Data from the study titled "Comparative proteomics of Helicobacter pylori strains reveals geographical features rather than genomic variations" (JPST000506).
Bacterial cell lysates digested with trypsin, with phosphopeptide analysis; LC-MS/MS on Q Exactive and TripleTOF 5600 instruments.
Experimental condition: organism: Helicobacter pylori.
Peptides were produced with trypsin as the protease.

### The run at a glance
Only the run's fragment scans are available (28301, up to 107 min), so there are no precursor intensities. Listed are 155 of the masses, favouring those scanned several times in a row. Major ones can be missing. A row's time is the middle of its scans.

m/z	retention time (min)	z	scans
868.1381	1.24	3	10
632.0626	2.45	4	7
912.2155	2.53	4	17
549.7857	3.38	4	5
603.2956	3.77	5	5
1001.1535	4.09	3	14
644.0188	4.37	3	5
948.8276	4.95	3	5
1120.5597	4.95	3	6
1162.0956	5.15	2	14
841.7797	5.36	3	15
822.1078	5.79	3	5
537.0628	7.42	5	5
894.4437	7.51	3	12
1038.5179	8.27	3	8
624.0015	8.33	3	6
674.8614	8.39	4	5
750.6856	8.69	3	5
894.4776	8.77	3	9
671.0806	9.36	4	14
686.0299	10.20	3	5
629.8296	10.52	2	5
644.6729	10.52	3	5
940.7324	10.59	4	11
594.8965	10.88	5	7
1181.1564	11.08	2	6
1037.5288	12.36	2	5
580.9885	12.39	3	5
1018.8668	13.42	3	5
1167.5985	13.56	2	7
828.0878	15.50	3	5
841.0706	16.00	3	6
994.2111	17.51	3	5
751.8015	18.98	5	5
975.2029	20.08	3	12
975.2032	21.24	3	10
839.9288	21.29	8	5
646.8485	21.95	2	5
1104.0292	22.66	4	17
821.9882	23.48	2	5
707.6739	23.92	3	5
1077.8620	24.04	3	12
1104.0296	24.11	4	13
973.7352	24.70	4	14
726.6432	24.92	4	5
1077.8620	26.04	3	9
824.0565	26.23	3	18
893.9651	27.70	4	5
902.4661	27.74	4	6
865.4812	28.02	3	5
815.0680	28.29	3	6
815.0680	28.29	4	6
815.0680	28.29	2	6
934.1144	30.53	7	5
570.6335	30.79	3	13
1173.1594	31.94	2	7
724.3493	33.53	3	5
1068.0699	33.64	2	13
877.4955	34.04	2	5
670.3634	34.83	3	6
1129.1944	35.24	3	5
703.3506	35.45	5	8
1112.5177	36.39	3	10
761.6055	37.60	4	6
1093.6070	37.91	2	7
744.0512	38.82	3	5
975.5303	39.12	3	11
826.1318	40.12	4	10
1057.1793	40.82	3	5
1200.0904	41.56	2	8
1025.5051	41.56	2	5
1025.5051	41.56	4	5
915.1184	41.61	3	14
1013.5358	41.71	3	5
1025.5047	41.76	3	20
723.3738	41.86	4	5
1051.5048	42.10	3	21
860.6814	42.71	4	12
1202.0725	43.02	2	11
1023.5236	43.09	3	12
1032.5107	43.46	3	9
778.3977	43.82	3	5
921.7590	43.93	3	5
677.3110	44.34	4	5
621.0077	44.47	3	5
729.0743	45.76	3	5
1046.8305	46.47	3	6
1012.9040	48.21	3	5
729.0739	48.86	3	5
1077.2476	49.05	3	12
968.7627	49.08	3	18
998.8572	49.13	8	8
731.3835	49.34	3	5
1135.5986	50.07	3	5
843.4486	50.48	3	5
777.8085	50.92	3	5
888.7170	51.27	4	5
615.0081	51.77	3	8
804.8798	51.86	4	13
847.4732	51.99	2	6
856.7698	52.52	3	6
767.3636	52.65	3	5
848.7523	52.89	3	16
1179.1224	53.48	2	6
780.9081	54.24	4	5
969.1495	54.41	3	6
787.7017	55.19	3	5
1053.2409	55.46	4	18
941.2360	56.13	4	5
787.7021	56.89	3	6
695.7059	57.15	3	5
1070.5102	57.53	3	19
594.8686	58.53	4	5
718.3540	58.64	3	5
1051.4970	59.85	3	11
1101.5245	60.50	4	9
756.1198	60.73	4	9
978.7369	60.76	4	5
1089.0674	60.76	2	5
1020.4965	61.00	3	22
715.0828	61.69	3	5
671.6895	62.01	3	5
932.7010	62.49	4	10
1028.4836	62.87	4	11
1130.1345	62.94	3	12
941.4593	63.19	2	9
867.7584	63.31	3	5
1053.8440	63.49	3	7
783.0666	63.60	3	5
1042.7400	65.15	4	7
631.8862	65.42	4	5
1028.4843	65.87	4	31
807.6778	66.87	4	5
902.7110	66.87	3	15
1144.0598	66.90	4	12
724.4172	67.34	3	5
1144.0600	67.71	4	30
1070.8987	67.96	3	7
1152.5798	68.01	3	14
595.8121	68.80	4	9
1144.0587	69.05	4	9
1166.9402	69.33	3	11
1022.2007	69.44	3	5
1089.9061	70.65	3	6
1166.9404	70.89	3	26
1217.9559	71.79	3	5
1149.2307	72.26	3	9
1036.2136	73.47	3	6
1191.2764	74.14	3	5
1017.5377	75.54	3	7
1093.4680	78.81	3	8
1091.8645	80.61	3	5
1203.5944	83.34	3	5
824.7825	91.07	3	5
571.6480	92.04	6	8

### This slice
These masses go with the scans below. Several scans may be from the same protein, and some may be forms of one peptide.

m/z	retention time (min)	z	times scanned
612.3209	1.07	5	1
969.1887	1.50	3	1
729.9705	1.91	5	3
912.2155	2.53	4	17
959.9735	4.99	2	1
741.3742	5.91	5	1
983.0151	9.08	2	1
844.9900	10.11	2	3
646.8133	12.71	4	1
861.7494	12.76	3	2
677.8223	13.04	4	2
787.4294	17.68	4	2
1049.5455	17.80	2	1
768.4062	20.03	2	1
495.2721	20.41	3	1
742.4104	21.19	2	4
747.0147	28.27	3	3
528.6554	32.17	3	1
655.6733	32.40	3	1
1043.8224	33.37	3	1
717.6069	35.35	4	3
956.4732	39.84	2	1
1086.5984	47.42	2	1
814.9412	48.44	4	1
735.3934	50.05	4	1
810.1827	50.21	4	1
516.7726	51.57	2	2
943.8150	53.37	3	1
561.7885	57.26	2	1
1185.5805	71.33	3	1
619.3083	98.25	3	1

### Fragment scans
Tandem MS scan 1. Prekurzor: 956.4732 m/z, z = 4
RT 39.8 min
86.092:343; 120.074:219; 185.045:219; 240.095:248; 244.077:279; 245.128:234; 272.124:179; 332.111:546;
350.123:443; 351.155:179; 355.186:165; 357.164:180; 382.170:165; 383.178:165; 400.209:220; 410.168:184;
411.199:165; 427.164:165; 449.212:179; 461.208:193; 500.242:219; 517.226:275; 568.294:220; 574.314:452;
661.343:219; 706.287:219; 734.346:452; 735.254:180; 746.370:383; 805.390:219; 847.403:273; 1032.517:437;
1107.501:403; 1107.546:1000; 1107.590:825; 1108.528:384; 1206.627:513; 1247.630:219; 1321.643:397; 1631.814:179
Annotation:
y6: 574.314
y7: 734.346
y14^2+: 746.370
y10: 1032.517
y12: 1247.630
ID: HFNEQVGKLPSVSFSVISM[Oxidation]DLPFSQGQIC[Carbamidomethyl]GAEGIK, low, 60%
From: a variant or close relative of Thiol peroxidase (tpx, Q9ZKE7), if the peptide is right

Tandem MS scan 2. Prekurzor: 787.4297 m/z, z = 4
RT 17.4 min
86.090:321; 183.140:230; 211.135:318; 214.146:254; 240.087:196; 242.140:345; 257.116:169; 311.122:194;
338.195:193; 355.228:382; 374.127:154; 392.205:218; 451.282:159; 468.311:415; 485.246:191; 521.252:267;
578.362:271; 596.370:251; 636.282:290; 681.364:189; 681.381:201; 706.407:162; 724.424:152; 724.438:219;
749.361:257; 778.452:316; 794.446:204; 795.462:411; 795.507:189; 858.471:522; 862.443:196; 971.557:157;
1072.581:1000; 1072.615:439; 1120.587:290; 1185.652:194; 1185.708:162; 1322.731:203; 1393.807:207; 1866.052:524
Annotation:
b3: 355.228
int GSND: 374.127
y4: 392.205
b4-NH3: 451.282
b4: 468.311
int YAHL: 485.246
y5: 521.252
b5-H2O: 578.362
b5: 596.370
y6: 636.282
int PIVYAH: 681.364
b6-H2O: 706.407
b6: 724.438
y7: 749.361
b7-NH3: 778.452
b7: 795.462
y8: 862.443
y10: 1072.581
y11: 1185.652
y12: 1322.731
y17: 1866.052
ID: QILIQQALGSNDPIVYAHLPIILDETSGK, fairly high, 85%
From: GlutamylGlutaminyl-tRNA synthetase (gltX2, Q9ZLJ1)

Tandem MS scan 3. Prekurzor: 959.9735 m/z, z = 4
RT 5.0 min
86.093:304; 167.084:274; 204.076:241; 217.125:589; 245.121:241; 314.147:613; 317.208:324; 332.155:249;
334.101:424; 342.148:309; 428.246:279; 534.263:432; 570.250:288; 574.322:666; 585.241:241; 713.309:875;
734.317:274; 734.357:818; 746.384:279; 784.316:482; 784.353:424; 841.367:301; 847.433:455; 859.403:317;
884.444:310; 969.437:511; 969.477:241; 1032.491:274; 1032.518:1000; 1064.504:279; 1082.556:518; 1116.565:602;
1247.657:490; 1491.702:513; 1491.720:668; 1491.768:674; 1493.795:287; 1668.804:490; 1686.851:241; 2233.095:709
Annotation:
int QGQ: 314.147
y4-H2O: 428.246
y6: 574.322
y7: 734.357
y8: 847.433
y18^2+: 969.477
y10: 1032.518
y14: 1491.720
b20: 2233.095
ID: HFNEQVSKLPSVSFSVISMDLPFSQGQIC[Carbamidomethyl]GAEGIK, low, 60%
From: a variant or close relative of Thiol peroxidase (tpx, Q9ZKE7), if the peptide is right

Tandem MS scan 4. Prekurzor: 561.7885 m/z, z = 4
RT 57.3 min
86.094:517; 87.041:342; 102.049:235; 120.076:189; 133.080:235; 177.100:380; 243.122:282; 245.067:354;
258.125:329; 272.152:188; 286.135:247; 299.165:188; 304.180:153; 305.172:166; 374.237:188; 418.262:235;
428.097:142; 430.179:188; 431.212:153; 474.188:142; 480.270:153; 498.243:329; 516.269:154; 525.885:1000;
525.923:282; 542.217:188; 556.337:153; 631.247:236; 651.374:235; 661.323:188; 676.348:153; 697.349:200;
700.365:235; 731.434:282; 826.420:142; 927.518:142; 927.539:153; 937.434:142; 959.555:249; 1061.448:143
Annotation:
immonium L/I: 86.094
y3: 374.237
b5-H2O: 542.217
b6: 631.247
ID: DELSDAIDSNLILEASAINIK, low, 60%
From: DUF342 domain-containing protein (HPATCC43504_01073, A0AAD1DD25), if the peptide is right

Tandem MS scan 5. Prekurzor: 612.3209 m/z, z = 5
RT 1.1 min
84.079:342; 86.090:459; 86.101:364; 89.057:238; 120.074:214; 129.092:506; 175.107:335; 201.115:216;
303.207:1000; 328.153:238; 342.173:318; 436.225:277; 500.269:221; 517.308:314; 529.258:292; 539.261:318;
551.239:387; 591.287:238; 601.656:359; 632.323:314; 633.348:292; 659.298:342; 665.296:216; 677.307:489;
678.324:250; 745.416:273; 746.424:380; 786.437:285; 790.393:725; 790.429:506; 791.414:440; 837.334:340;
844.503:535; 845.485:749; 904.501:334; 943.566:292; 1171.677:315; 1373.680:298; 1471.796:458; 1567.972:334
Annotation:
y4: 517.308
y6: 745.416
y6 M+1: 746.424
y7: 844.503
y8: 943.566
b13: 1373.680
y13: 1471.796
ID: KAQFDSLIGNANNLVSNVNNVVLDVDKR with an M+1 precursor, very low, 20% / KAQ[Deamidated]FDSLIGNANNLVSNVNNVVLDVDKR, very low, 10%
From: MCE family protein (F7218_03135, A0A7K1P076), if the peptide is right

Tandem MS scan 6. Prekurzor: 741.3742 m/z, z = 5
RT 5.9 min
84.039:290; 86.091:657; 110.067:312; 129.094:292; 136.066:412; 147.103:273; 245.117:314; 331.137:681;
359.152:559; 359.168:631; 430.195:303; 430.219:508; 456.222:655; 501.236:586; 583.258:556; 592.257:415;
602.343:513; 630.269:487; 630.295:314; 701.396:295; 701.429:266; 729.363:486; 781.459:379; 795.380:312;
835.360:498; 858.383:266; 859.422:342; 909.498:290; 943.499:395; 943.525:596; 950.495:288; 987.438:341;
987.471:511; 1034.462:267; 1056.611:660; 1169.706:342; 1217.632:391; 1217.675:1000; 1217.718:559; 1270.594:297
Annotation:
b3: 430.219
b5: 630.295
b6: 729.363
y7: 950.495
b8: 987.438
y10: 1217.675
ID: [Carbamidomethyl]-IC[Carbamidomethyl]VAEVEEIVPAGELDPDEIHLPGIYVQHIYK, low, 40%
From: Succinyl-CoA:3-ketoacid coenzyme A transferase subunit A (scoA, P56006), if the peptide is right

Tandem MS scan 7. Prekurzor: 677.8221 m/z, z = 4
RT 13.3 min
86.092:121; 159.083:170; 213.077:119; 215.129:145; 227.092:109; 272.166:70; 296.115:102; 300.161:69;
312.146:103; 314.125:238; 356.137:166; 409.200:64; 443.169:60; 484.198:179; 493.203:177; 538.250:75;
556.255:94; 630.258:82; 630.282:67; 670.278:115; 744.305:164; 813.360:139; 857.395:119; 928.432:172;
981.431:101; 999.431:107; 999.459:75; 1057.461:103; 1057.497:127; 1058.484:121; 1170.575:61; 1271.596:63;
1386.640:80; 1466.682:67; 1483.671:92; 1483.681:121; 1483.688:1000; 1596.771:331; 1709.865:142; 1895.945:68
Annotation: no ion series assigned
ID: unidentified

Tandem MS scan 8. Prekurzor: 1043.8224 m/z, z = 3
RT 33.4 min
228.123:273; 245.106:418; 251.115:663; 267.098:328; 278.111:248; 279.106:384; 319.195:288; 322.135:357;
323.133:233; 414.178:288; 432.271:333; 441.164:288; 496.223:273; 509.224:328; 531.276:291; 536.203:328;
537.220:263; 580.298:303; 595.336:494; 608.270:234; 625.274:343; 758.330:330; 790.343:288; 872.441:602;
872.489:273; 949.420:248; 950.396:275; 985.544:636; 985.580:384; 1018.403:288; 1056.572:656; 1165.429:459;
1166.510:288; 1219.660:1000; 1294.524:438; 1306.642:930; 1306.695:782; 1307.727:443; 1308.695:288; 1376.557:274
Annotation:
a2: 251.115
y3: 319.195
int SYA: 322.135
y4: 432.271
b4: 536.203
y5: 595.336
y7: 872.441
y8: 985.544
b8-H2O: 1018.403
y9: 1056.572
b9: 1165.429
y11: 1306.642
b11-H2O: 1376.557
ID: FMEQFHESEQTTTNISYAIYNYLATK, low, 60%
From: Uncharacterized protein (HPKE_11170, A0A7G1HNH2), if the peptide is right

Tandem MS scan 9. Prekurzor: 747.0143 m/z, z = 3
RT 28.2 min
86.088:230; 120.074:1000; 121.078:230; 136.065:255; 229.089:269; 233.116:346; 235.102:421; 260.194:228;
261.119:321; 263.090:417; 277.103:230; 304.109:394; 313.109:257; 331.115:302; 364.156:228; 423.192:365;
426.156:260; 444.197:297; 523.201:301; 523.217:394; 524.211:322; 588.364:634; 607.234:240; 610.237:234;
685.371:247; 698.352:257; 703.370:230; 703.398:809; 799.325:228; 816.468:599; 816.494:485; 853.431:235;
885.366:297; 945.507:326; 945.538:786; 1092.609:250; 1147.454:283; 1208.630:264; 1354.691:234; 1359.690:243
Annotation:
y2: 260.194
b3: 304.109
int PYFD: 523.217
y5: 588.364
b6-H2O: 607.234
y6: 703.398
int PYFDFE: 799.325
y7: 816.494
b8: 885.366
y8: 945.538
y9: 1092.609
b10: 1147.454
y11: 1354.691
ID: TSDFSSPYFDFEIDTNLLK, fairly high, 90%
From: Anaphase-promoting protein (EGV97_07990, A0A7Z6UYW7)

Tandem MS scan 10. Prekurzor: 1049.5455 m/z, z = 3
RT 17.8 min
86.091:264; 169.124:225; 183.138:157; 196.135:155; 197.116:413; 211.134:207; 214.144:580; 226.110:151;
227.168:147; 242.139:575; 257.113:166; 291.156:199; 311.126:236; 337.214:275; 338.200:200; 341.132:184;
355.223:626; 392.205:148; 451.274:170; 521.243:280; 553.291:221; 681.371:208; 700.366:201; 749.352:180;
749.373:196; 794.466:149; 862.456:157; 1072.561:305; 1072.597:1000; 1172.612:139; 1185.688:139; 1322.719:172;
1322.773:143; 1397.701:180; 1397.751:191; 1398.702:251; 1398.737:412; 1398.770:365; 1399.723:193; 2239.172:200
The same neutral mass as scan 2, in a different charge state and at about the same time. Recurring here: scan 2's y7, y8 and y10.
Annotation:
y7: 749.373
y8: 862.456
y10: 1072.597
y11: 1185.688
y21: 2239.172
ID: QILIQQALGSNDPIVYAHLPIILDETSGK, low, 60%
From: GlutamylGlutaminyl-tRNA synthetase (gltX2, Q9ZLJ1), if the peptide is right

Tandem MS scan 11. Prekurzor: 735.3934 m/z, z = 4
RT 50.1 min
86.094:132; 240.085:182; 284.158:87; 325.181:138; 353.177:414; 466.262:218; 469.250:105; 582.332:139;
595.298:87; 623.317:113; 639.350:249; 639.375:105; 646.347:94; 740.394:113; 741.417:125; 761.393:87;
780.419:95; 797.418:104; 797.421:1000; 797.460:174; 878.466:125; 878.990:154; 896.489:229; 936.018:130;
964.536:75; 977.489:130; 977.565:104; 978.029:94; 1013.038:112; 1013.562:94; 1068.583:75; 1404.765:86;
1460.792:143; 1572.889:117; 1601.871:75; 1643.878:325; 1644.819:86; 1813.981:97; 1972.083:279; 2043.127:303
Annotation:
immonium L/I: 86.094
a3: 325.181
b3: 353.177
b4: 466.262
y4: 469.250
y5: 582.332
b5: 595.298
y6: 639.350
y7: 740.394
y8: 797.421
b15^2+: 878.990
y9: 896.489
b17^2+: 936.018
b18-NH3^2+: 978.029
b19-H2O^2+: 1013.038
y11: 1068.583
b14: 1643.878
b16: 1813.981
b18: 1972.083
b19: 2043.127
ID: [Gln->pyro-Glu]-QQILESLEHLRELAIGGTAVGTGLNAHK, high, 99%
From: Fumarate hydratase class II (fumC, Q9ZJQ9)

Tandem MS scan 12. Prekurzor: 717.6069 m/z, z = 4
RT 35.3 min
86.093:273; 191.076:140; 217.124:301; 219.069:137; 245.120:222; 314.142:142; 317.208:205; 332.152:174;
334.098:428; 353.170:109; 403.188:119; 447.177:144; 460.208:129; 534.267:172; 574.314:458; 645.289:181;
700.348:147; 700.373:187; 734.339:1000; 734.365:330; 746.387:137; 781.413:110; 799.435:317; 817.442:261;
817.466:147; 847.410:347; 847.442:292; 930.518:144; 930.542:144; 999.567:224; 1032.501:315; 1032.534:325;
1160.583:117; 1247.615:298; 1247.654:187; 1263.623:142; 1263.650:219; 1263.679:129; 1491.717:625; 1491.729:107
Annotation:
int QGQ: 314.142
y6: 574.314
b7-H2O: 700.373
y7: 734.339
b8-H2O: 799.435
b8: 817.442
y8: 847.442
b9: 930.518
b10-H2O: 999.567
y10: 1032.501
y11: 1160.583
y12: 1247.615
b12: 1263.623
y14: 1491.729
ID: LPSVSFSVISMDLPFSQGQIC[Carbamidomethyl]GAEGIK, fairly high, 90%
From: Thiol peroxidase (tpx, Q9ZKE7)

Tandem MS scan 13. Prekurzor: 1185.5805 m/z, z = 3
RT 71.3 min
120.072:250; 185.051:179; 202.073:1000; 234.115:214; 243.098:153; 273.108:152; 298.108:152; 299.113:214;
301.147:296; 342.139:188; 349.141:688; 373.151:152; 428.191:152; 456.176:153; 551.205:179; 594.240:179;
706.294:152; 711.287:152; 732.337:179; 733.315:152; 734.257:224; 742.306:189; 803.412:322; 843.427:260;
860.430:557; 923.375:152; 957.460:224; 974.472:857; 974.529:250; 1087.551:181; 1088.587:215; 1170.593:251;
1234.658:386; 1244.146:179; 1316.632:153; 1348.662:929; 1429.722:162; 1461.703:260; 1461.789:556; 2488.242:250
Annotation:
y8-H2O: 843.427
y18^2+: 974.529
y10: 1088.587
y22^2+: 1170.593
y23^2+: 1244.146
y27^2+: 1429.722
ID: SNFFNSASNVFTYGAGSDLLLNFINGGSDKNRK, low, 60%
From: a variant or close relative of Outer membrane protein (F7218_00640, A0A7K1NYW6), if the peptide is right

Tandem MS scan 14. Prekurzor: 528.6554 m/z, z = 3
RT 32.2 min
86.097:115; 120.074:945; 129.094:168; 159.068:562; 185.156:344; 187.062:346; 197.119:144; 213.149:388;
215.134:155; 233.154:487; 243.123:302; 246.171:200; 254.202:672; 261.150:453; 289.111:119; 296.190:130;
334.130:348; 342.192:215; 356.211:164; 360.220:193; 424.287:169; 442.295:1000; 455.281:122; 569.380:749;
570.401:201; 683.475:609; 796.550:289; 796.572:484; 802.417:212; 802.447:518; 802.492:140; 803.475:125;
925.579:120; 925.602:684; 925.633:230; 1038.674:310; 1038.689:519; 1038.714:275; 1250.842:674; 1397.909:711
Annotation:
immonium L/I: 86.097
y4-H2O: 424.287
y4: 442.295
y10^2+: 569.380
y5: 570.401
y6: 683.475
y7: 796.572
y8: 925.602
y9: 1038.689
y11: 1250.842
y12: 1397.909
ID: DAFLVLEILKPVVK, high, 99%
From: Bifunctional folylpolyglutamate synthase/dihydrofolate synthase (ECC12_00700, A0A438PY77)

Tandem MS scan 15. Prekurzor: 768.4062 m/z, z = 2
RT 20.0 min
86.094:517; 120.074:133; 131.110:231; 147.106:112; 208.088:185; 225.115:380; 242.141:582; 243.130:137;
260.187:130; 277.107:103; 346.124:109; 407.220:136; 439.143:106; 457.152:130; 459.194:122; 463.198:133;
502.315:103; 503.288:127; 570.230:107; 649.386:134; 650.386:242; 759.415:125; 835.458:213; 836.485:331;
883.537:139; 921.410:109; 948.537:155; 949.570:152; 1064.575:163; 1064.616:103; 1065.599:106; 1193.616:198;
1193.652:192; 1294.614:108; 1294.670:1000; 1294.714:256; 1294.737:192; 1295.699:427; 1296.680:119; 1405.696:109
Annotation:
immonium L/I: 86.094
y4: 502.315
b5-NH3: 570.230
y5: 649.386
y5 M+1: 650.386
y6: 835.458
y7: 948.537
ID: LQTEDLWFEILK with an M+1 precursor, medium, 80%
From: DUF342 domain-containing protein (HPATCC43504_01073, A0AAD1DD25), if the peptide is right

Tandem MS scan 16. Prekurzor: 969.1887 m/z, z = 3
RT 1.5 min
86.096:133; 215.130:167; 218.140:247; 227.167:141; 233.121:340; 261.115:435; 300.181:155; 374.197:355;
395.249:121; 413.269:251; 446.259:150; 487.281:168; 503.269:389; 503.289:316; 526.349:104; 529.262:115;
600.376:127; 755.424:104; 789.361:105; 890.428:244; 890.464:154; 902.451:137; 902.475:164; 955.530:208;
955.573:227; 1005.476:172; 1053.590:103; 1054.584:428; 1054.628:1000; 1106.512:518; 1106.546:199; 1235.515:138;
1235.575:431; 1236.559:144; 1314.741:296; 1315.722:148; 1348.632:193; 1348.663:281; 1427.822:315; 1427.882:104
Annotation:
immonium L/I: 86.096
y4: 446.259
y5: 503.289
int PYLIL: 600.376
y8: 890.428
y9: 1005.476
y10: 1106.512
y11: 1235.575
y12: 1348.632
ID: VITLIGKDEVPYLILETDC[Carbamidomethyl]QVGDIAK with an M+3 precursor, fairly high, 90%
From: Uncharacterized protein (DD776_06450, A0A496J811)

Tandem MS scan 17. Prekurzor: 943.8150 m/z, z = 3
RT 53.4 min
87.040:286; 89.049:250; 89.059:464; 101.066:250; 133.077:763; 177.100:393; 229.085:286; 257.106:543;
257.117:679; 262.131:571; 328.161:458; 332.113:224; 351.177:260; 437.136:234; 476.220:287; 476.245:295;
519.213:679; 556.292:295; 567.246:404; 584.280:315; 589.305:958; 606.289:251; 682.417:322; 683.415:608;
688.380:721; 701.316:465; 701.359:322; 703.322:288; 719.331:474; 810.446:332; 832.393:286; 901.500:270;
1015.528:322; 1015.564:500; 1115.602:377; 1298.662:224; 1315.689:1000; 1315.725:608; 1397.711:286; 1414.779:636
Annotation:
int NVN: 328.161
y4: 476.245
b4: 519.213
y6: 688.380
b6-H2O: 701.316
b6: 719.331
y8: 901.500
y9: 1015.528
y12-NH3: 1298.662
y12: 1315.689
y13-NH3: 1397.711
y13: 1414.779
ID: [Carbamidomethyl]-AQFDSLIGNANNLVSNVNNVVLDVDK, low, 40%
From: MCE family protein (F7218_03135, A0A7K1P076), if the peptide is right

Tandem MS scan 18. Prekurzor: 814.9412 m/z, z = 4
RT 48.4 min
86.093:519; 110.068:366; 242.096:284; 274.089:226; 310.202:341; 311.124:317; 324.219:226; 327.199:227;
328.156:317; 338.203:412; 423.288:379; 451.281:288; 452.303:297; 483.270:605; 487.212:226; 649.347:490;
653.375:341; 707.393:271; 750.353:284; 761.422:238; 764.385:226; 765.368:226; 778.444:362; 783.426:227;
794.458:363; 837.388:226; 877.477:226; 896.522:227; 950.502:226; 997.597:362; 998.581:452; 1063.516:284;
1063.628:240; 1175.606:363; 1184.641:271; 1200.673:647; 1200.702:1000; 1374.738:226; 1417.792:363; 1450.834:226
Annotation:
b3: 338.203
y6: 649.347
y14^2+: 761.422
y7: 764.385
b7: 778.444
y8: 877.477
y11: 1200.673
y13: 1450.834
ID: [Gln->pyro-Glu]-QILIQQALGSNNPIVYAHLPIILDETSGKK, fairly high, 90%
From: a variant or close relative of GlutamylGlutaminyl-tRNA synthetase (gltX2, Q9ZLJ1)

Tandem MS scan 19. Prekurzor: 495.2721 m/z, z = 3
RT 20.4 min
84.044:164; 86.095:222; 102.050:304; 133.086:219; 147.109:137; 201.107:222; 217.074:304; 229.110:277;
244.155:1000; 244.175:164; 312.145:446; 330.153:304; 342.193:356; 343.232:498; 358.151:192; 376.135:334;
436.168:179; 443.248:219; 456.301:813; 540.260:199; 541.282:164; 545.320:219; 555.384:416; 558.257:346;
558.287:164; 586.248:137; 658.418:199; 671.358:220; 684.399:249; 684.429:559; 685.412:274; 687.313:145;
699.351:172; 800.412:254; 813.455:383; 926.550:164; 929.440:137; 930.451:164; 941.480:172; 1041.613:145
Annotation:
immonium E-H2O: 84.044
immonium L/I: 86.095
y3: 343.232
b4: 443.248
b5-H2O: 540.260
y5: 555.384
b6: 671.358
y6: 684.429
y8: 926.550
b8: 929.440
ID: DTLLDLEEVIVPK, high, 99%
From: Potassium channel protein (EGV97_02945, A0A1V3A3V3)

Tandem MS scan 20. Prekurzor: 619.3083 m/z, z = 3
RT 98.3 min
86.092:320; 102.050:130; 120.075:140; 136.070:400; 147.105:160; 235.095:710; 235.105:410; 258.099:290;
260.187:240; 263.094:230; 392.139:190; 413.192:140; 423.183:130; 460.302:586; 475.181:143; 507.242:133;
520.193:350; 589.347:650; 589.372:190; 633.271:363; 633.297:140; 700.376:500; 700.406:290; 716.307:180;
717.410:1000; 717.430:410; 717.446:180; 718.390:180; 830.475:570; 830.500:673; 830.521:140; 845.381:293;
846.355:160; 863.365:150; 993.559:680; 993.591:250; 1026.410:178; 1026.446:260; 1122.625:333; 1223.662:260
Annotation:
a2: 235.105
b3: 392.139
int LTEY: 507.242
y5: 589.347
b5: 633.297
y6-NH3: 700.376
y6: 717.410
y7: 830.500
b7-H2O: 845.381
b7-NH3: 846.355
b7: 863.365
y8: 993.559
b8: 1026.446
y9: 1122.625
y10: 1223.662
ID: DFEQLTEYLQESLLK, high, 99%
From: D-glycero-beta-D-manno-heptose-1,7-bisphosphate 7-phosphatase (gmhB, Q9ZKY8)

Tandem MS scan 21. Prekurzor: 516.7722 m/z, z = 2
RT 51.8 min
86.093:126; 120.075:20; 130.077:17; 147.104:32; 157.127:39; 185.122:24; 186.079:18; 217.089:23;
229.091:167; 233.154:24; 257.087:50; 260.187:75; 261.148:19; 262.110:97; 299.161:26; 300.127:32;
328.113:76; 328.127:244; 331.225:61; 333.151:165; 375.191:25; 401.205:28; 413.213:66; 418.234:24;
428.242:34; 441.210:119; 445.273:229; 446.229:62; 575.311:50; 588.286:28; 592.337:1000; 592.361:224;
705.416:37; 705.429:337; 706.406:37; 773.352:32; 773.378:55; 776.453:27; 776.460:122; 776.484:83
Annotation:
immonium L/I: 86.093
b3: 328.127
y3: 331.225
int FNA: 333.151
y4-NH3: 428.242
b4: 441.210
y4: 445.273
y5-NH3: 575.311
b5: 588.286
y5: 592.337
y6: 705.429
b7: 773.378
y7: 776.460
ID: C[Pyro-carbamidomethyl]LALFNALK, medium, 75%
From: a variant or close relative of GlutamylGlutaminyl-tRNA synthetase (gltX2, Q9ZLJ1), if the peptide is right

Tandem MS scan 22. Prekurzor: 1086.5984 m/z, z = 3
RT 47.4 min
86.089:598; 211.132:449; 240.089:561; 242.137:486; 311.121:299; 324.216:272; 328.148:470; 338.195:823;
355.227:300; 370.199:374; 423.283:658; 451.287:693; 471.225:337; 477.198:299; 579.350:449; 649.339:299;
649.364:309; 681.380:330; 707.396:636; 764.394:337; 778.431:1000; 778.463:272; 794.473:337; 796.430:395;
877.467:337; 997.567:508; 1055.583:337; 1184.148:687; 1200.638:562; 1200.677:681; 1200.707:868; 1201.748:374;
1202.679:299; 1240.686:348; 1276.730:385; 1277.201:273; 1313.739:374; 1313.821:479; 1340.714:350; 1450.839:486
Annotation:
b4: 451.287
b5: 579.350
y6: 649.339
int PIILDE: 681.380
b6: 707.396
b7: 778.431
y8: 877.467
y18^2+: 997.567
y22^2+: 1184.148
y11: 1200.677
y23^2+: 1240.686
y13: 1450.839
ID: [Gln->pyro-Glu]-QILIQQALGSNDPIVYAHLPIILDETSGKK, fairly high, 90%
From: GlutamylGlutaminyl-tRNA synthetase (gltX2, Q9ZLJ1)

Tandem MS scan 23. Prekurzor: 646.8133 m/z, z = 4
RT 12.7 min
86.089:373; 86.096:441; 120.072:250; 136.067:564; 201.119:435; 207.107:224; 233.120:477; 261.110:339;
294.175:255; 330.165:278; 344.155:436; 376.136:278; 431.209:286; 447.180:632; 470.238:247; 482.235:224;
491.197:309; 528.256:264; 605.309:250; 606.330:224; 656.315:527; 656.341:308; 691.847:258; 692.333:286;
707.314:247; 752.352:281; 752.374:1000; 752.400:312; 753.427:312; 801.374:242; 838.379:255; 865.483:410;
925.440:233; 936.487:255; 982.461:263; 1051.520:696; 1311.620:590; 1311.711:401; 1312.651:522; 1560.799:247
Annotation:
immonium L/I: 86.096
y5: 605.309
y11^2+: 656.315
y12^2+: 691.847
y6: 752.374
y8: 936.487
y9: 1051.520
y11: 1311.620
ID: FSIPYTEYSIAPYDAIFSSHFK with an M+1 precursor, low, 45% / FSIPYTEYSIAPYDALFSSHFK with an M+1 precursor, low, 45%
From: NH(3)-dependent NAD(+) synthetase (nadE, O25096)

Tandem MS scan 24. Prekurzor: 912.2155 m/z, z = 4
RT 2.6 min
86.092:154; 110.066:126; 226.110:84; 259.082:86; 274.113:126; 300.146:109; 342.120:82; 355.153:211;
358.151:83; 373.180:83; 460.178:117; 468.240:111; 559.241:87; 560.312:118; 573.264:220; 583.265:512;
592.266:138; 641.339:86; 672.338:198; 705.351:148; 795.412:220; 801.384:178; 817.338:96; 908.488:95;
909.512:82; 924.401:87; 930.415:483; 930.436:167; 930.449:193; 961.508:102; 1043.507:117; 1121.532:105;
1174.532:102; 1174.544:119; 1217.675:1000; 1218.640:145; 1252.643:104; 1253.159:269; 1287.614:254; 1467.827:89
Annotation:
y4: 560.312
b5: 573.264
y16^3+: 641.339
b6: 672.338
int PDEIHL: 705.351
b7: 801.384
b8: 930.415
y16^2+: 961.508
b9: 1043.507
y10: 1217.675
y22^2+: 1252.643
y12: 1467.827
ID: IC[Carbamidomethyl]VAEVEEIVPAGELDPDEIHLPGIYVQHIYK, fairly high, 90%
From: Succinyl-CoA:3-ketoacid coenzyme A transferase subunit A (scoA, P56006)

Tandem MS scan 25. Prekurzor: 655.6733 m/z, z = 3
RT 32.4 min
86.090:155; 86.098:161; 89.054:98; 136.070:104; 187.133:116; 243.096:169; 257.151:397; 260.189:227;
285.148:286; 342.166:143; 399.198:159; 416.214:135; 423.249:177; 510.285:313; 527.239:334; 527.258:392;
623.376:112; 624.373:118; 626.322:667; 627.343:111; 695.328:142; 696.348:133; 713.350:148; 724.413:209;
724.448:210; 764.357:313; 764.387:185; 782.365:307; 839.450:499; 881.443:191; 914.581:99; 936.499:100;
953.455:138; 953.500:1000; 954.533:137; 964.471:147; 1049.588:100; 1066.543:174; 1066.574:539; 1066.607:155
Annotation:
immonium L/I: 86.098
b3: 399.198
y4: 510.285
b4: 527.258
y5: 623.376
b5: 626.322
b6: 713.350
y6: 724.413
b7-H2O: 782.365
y7: 839.450
b8-H2O: 881.443
y8: 953.500
y9: 1066.574
ID: [Carbamidomethyl]-NLNQVSSVINDTISYLK, medium, 75%
From: Outer membrane protein (F7218_00640, A0A7K1NYW6), if the peptide is right

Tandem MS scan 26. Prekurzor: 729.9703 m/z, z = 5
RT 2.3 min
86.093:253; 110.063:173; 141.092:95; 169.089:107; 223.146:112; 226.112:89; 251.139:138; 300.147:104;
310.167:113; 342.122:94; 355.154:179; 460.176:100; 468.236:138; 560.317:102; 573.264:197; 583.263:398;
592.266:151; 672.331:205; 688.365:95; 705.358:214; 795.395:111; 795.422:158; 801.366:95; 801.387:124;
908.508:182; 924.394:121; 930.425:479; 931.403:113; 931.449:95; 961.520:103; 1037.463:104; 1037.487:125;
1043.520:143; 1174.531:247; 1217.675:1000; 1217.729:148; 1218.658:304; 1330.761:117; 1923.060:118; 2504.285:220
The same neutral mass as scan 24, at another charge and at about the same time. Shared peaks include scan 24's b5, b6, b7, b8, b9, y4, y10 and y16^2+.
Annotation:
y4: 560.317
b5: 573.264
b6: 672.331
y5: 688.365
int PDEIHL: 705.358
b7: 801.387
b8: 930.425
y16^2+: 961.520
b9: 1043.520
y10: 1217.675
y11: 1330.761
y22: 2504.285
ID: IC[Carbamidomethyl]VAEVEEIVPAGELDPDEIHLPGIYVQHIYK, fairly high, 90%
From: Succinyl-CoA:3-ketoacid coenzyme A transferase subunit A (scoA, P56006)

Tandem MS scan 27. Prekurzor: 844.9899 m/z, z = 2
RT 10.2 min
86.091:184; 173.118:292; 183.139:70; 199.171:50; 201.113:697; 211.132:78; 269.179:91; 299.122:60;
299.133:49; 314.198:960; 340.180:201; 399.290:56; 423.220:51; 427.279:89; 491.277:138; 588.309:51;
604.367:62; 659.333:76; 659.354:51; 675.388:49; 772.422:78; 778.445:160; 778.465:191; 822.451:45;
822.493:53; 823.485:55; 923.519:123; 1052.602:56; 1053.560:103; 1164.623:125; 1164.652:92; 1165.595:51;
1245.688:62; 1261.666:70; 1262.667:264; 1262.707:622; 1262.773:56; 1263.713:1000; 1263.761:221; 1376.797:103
Annotation: no ion series assigned
ID: unknown

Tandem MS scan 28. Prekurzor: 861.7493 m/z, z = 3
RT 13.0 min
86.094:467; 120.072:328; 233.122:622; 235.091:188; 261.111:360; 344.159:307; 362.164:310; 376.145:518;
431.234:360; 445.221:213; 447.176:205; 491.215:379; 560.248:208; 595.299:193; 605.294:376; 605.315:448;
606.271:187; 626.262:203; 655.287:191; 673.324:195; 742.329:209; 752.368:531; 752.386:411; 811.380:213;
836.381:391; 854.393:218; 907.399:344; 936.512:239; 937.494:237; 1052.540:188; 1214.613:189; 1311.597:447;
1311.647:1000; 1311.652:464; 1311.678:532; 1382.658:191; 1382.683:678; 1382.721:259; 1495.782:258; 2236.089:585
Annotation:
immonium L/I: 86.094
y3: 431.234
int PYTE: 491.215
y5: 605.294
y6: 752.368
y8: 936.512
y10: 1214.613
y11: 1311.647
y12: 1382.683
y13: 1495.782
y19: 2236.089
ID: FSIPYTEYSIAPYDAIFSSHFK, low, 45% / FSIPYTEYSIAPYDALFSSHFK, low, 45%
From: NH(3)-dependent NAD(+) synthetase (nadE, O25096)

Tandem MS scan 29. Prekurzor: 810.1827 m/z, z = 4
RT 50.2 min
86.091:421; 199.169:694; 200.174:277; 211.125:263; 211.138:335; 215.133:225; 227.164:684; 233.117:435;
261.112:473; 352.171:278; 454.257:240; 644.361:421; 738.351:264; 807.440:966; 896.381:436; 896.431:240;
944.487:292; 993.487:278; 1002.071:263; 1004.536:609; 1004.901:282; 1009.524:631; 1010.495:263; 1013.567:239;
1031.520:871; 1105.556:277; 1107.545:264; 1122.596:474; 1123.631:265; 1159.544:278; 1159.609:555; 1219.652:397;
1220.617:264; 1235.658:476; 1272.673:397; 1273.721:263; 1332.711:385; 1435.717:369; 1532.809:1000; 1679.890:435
Annotation:
y5: 644.361
y6: 807.440
y7: 944.487
y26^3+: 1004.536
y8: 1031.520
b11-NH3: 1105.556
b11: 1122.596
b12: 1235.658
y10: 1272.673
b13: 1332.711
y11: 1435.717
y12: 1532.809
ID: ILLTGN[Deamidated]SHGVELPLIFPYIQSHYQEVLR, medium, 65% / ILLTGNSHGVELPLIFPYIQSHYQEVLR with an M+1 precursor, very low, 5%
From: a variant or close relative of GlutamylGlutaminyl-tRNA synthetase (gltX2, Q9ZLJ1), if the peptide is right

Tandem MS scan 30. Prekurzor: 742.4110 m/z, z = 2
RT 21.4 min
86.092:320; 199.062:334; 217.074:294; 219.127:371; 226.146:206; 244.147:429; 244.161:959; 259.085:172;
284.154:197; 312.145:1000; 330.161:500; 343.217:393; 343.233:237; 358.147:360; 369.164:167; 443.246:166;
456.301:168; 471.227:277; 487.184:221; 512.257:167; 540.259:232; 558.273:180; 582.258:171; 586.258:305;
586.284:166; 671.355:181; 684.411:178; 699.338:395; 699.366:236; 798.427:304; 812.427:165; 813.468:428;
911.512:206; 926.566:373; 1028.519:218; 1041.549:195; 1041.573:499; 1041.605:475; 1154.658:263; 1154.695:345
The same neutral mass as scan 19, at another charge. Shared peaks include that scan's b4, b6 and y3.
Annotation:
y2: 244.161
b3: 330.161
y3: 343.233
b4: 443.246
b5-H2O: 540.259
b5: 558.273
b6: 671.355
y7: 813.468
b9: 1028.519
y9: 1041.573
y10: 1154.658
ID: DTLLDLEEVIVPK, high, 99%
From: Potassium channel protein (EGV97_02945, A0A1V3A3V3)

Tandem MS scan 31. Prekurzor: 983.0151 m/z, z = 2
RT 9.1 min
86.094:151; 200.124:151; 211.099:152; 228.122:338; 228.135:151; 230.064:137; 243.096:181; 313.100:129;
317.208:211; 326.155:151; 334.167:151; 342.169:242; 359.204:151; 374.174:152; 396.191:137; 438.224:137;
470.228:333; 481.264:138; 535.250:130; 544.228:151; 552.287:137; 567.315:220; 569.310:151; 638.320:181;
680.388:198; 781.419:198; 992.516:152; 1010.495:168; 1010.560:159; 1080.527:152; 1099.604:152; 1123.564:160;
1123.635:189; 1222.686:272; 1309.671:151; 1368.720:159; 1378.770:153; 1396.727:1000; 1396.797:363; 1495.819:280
Annotation: no ion series assigned
ID: not identified

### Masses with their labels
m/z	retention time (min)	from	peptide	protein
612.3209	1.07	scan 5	KAQFDSLIGNANNLVSNVNNVVLDVDKR with an M+1 precursor (only a guess)	MCE family protein (A0A7K1P076), if the peptide is right
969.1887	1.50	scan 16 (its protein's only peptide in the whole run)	VITLIGKDEVPYLILETDC[Carbamidomethyl]QVGDIAK with an M+3 precursor	Uncharacterized protein (A0A496J811) (rests on one peptide)
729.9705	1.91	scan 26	IC[Carbamidomethyl]VAEVEEIVPAGELDPDEIHLPGIYVQHIYK	scoA
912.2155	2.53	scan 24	IC[Carbamidomethyl]VAEVEEIVPAGELDPDEIHLPGIYVQHIYK	scoA
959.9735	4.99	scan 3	HFNEQVSKLPSVSFSVISMDLPFSQGQIC[Carbamidomethyl]GAEGIK (uncertain)	a variant or close relative of tpx, if the peptide is right
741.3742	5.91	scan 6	[Carbamidomethyl]-IC[Carbamidomethyl]VAEVEEIVPAGELDPDEIHLPGIYVQHIYK (only a guess)	scoA, if the peptide is right
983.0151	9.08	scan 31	unassigned	-
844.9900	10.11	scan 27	unassigned	-
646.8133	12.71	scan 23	FSIPYTEYSIAPYDAIFSSHFK with an M+1 precursor (I or L uncertain)	nadE
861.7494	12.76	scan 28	FSIPYTEYSIAPYDAIFSSHFK (I or L uncertain)	nadE
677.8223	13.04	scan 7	unassigned	-
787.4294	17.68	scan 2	QILIQQALGSNDPIVYAHLPIILDETSGK	gltX2
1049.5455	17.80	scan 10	QILIQQALGSNDPIVYAHLPIILDETSGK (uncertain)	gltX2, if the peptide is right
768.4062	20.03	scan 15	LQTEDLWFEILK with an M+1 precursor (uncertain)	DUF342 domain-containing protein (A0AAD1DD25), if the peptide is right
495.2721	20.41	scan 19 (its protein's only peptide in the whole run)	DTLLDLEEVIVPK	Potassium channel protein (A0A1V3A3V3) (rests on one peptide)
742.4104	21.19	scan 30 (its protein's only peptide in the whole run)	DTLLDLEEVIVPK	Potassium channel protein (A0A1V3A3V3) (rests on one peptide)
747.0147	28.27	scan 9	TSDFSSPYFDFEIDTNLLK	Anaphase-promoting protein (A0A7Z6UYW7)
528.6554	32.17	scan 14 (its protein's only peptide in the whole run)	DAFLVLEILKPVVK	Bifunctional folylpolyglutamate synthase/dihydrofolate synthase (A0A438PY77) (rests on one peptide)
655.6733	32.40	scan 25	[Carbamidomethyl]-NLNQVSSVINDTISYLK (uncertain)	Outer membrane protein (A0A7K1NYW6), if the peptide is right
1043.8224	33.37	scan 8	FMEQFHESEQTTTNISYAIYNYLATK (uncertain)	Uncharacterized protein (A0A7G1HNH2), if the peptide is right
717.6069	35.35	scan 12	LPSVSFSVISMDLPFSQGQIC[Carbamidomethyl]GAEGIK	tpx
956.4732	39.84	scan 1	HFNEQVGKLPSVSFSVISM[Oxidation]DLPFSQGQIC[Carbamidomethyl]GAEGIK (uncertain)	a variant or close relative of tpx, if the peptide is right
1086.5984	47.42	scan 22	[Gln->pyro-Glu]-QILIQQALGSNDPIVYAHLPIILDETSGKK	gltX2
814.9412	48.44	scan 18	[Gln->pyro-Glu]-QILIQQALGSNNPIVYAHLPIILDETSGKK	a variant or close relative of gltX2
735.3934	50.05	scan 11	[Gln->pyro-Glu]-QQILESLEHLRELAIGGTAVGTGLNAHK	fumC
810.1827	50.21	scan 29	ILLTGN[Deamidated]SHGVELPLIFPYIQSHYQEVLR (uncertain)	a variant or close relative of gltX2, if the peptide is right
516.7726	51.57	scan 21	C[Pyro-carbamidomethyl]LALFNALK (uncertain)	a variant or close relative of gltX2, if the peptide is right
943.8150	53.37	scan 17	[Carbamidomethyl]-AQFDSLIGNANNLVSNVNNVVLDVDK (only a guess)	MCE family protein (A0A7K1P076), if the peptide is right
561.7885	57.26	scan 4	DELSDAIDSNLILEASAINIK (uncertain)	DUF342 domain-containing protein (A0AAD1DD25), if the peptide is right
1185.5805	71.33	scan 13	SNFFNSASNVFTYGAGSDLLLNFINGGSDKNRK (uncertain)	a variant or close relative of Outer membrane protein (A0A7K1NYW6), if the peptide is right
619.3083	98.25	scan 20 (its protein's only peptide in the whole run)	DFEQLTEYLQESLLK	gmhB (rests on one peptide)

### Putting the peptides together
- Scans 2, 18 and 22: 3 peptides of GlutamylGlutaminyl-tRNA synthetase (gltX2, Q9ZLJ1) or of its close relatives. Scans 10, 21 and 29 may belong here too.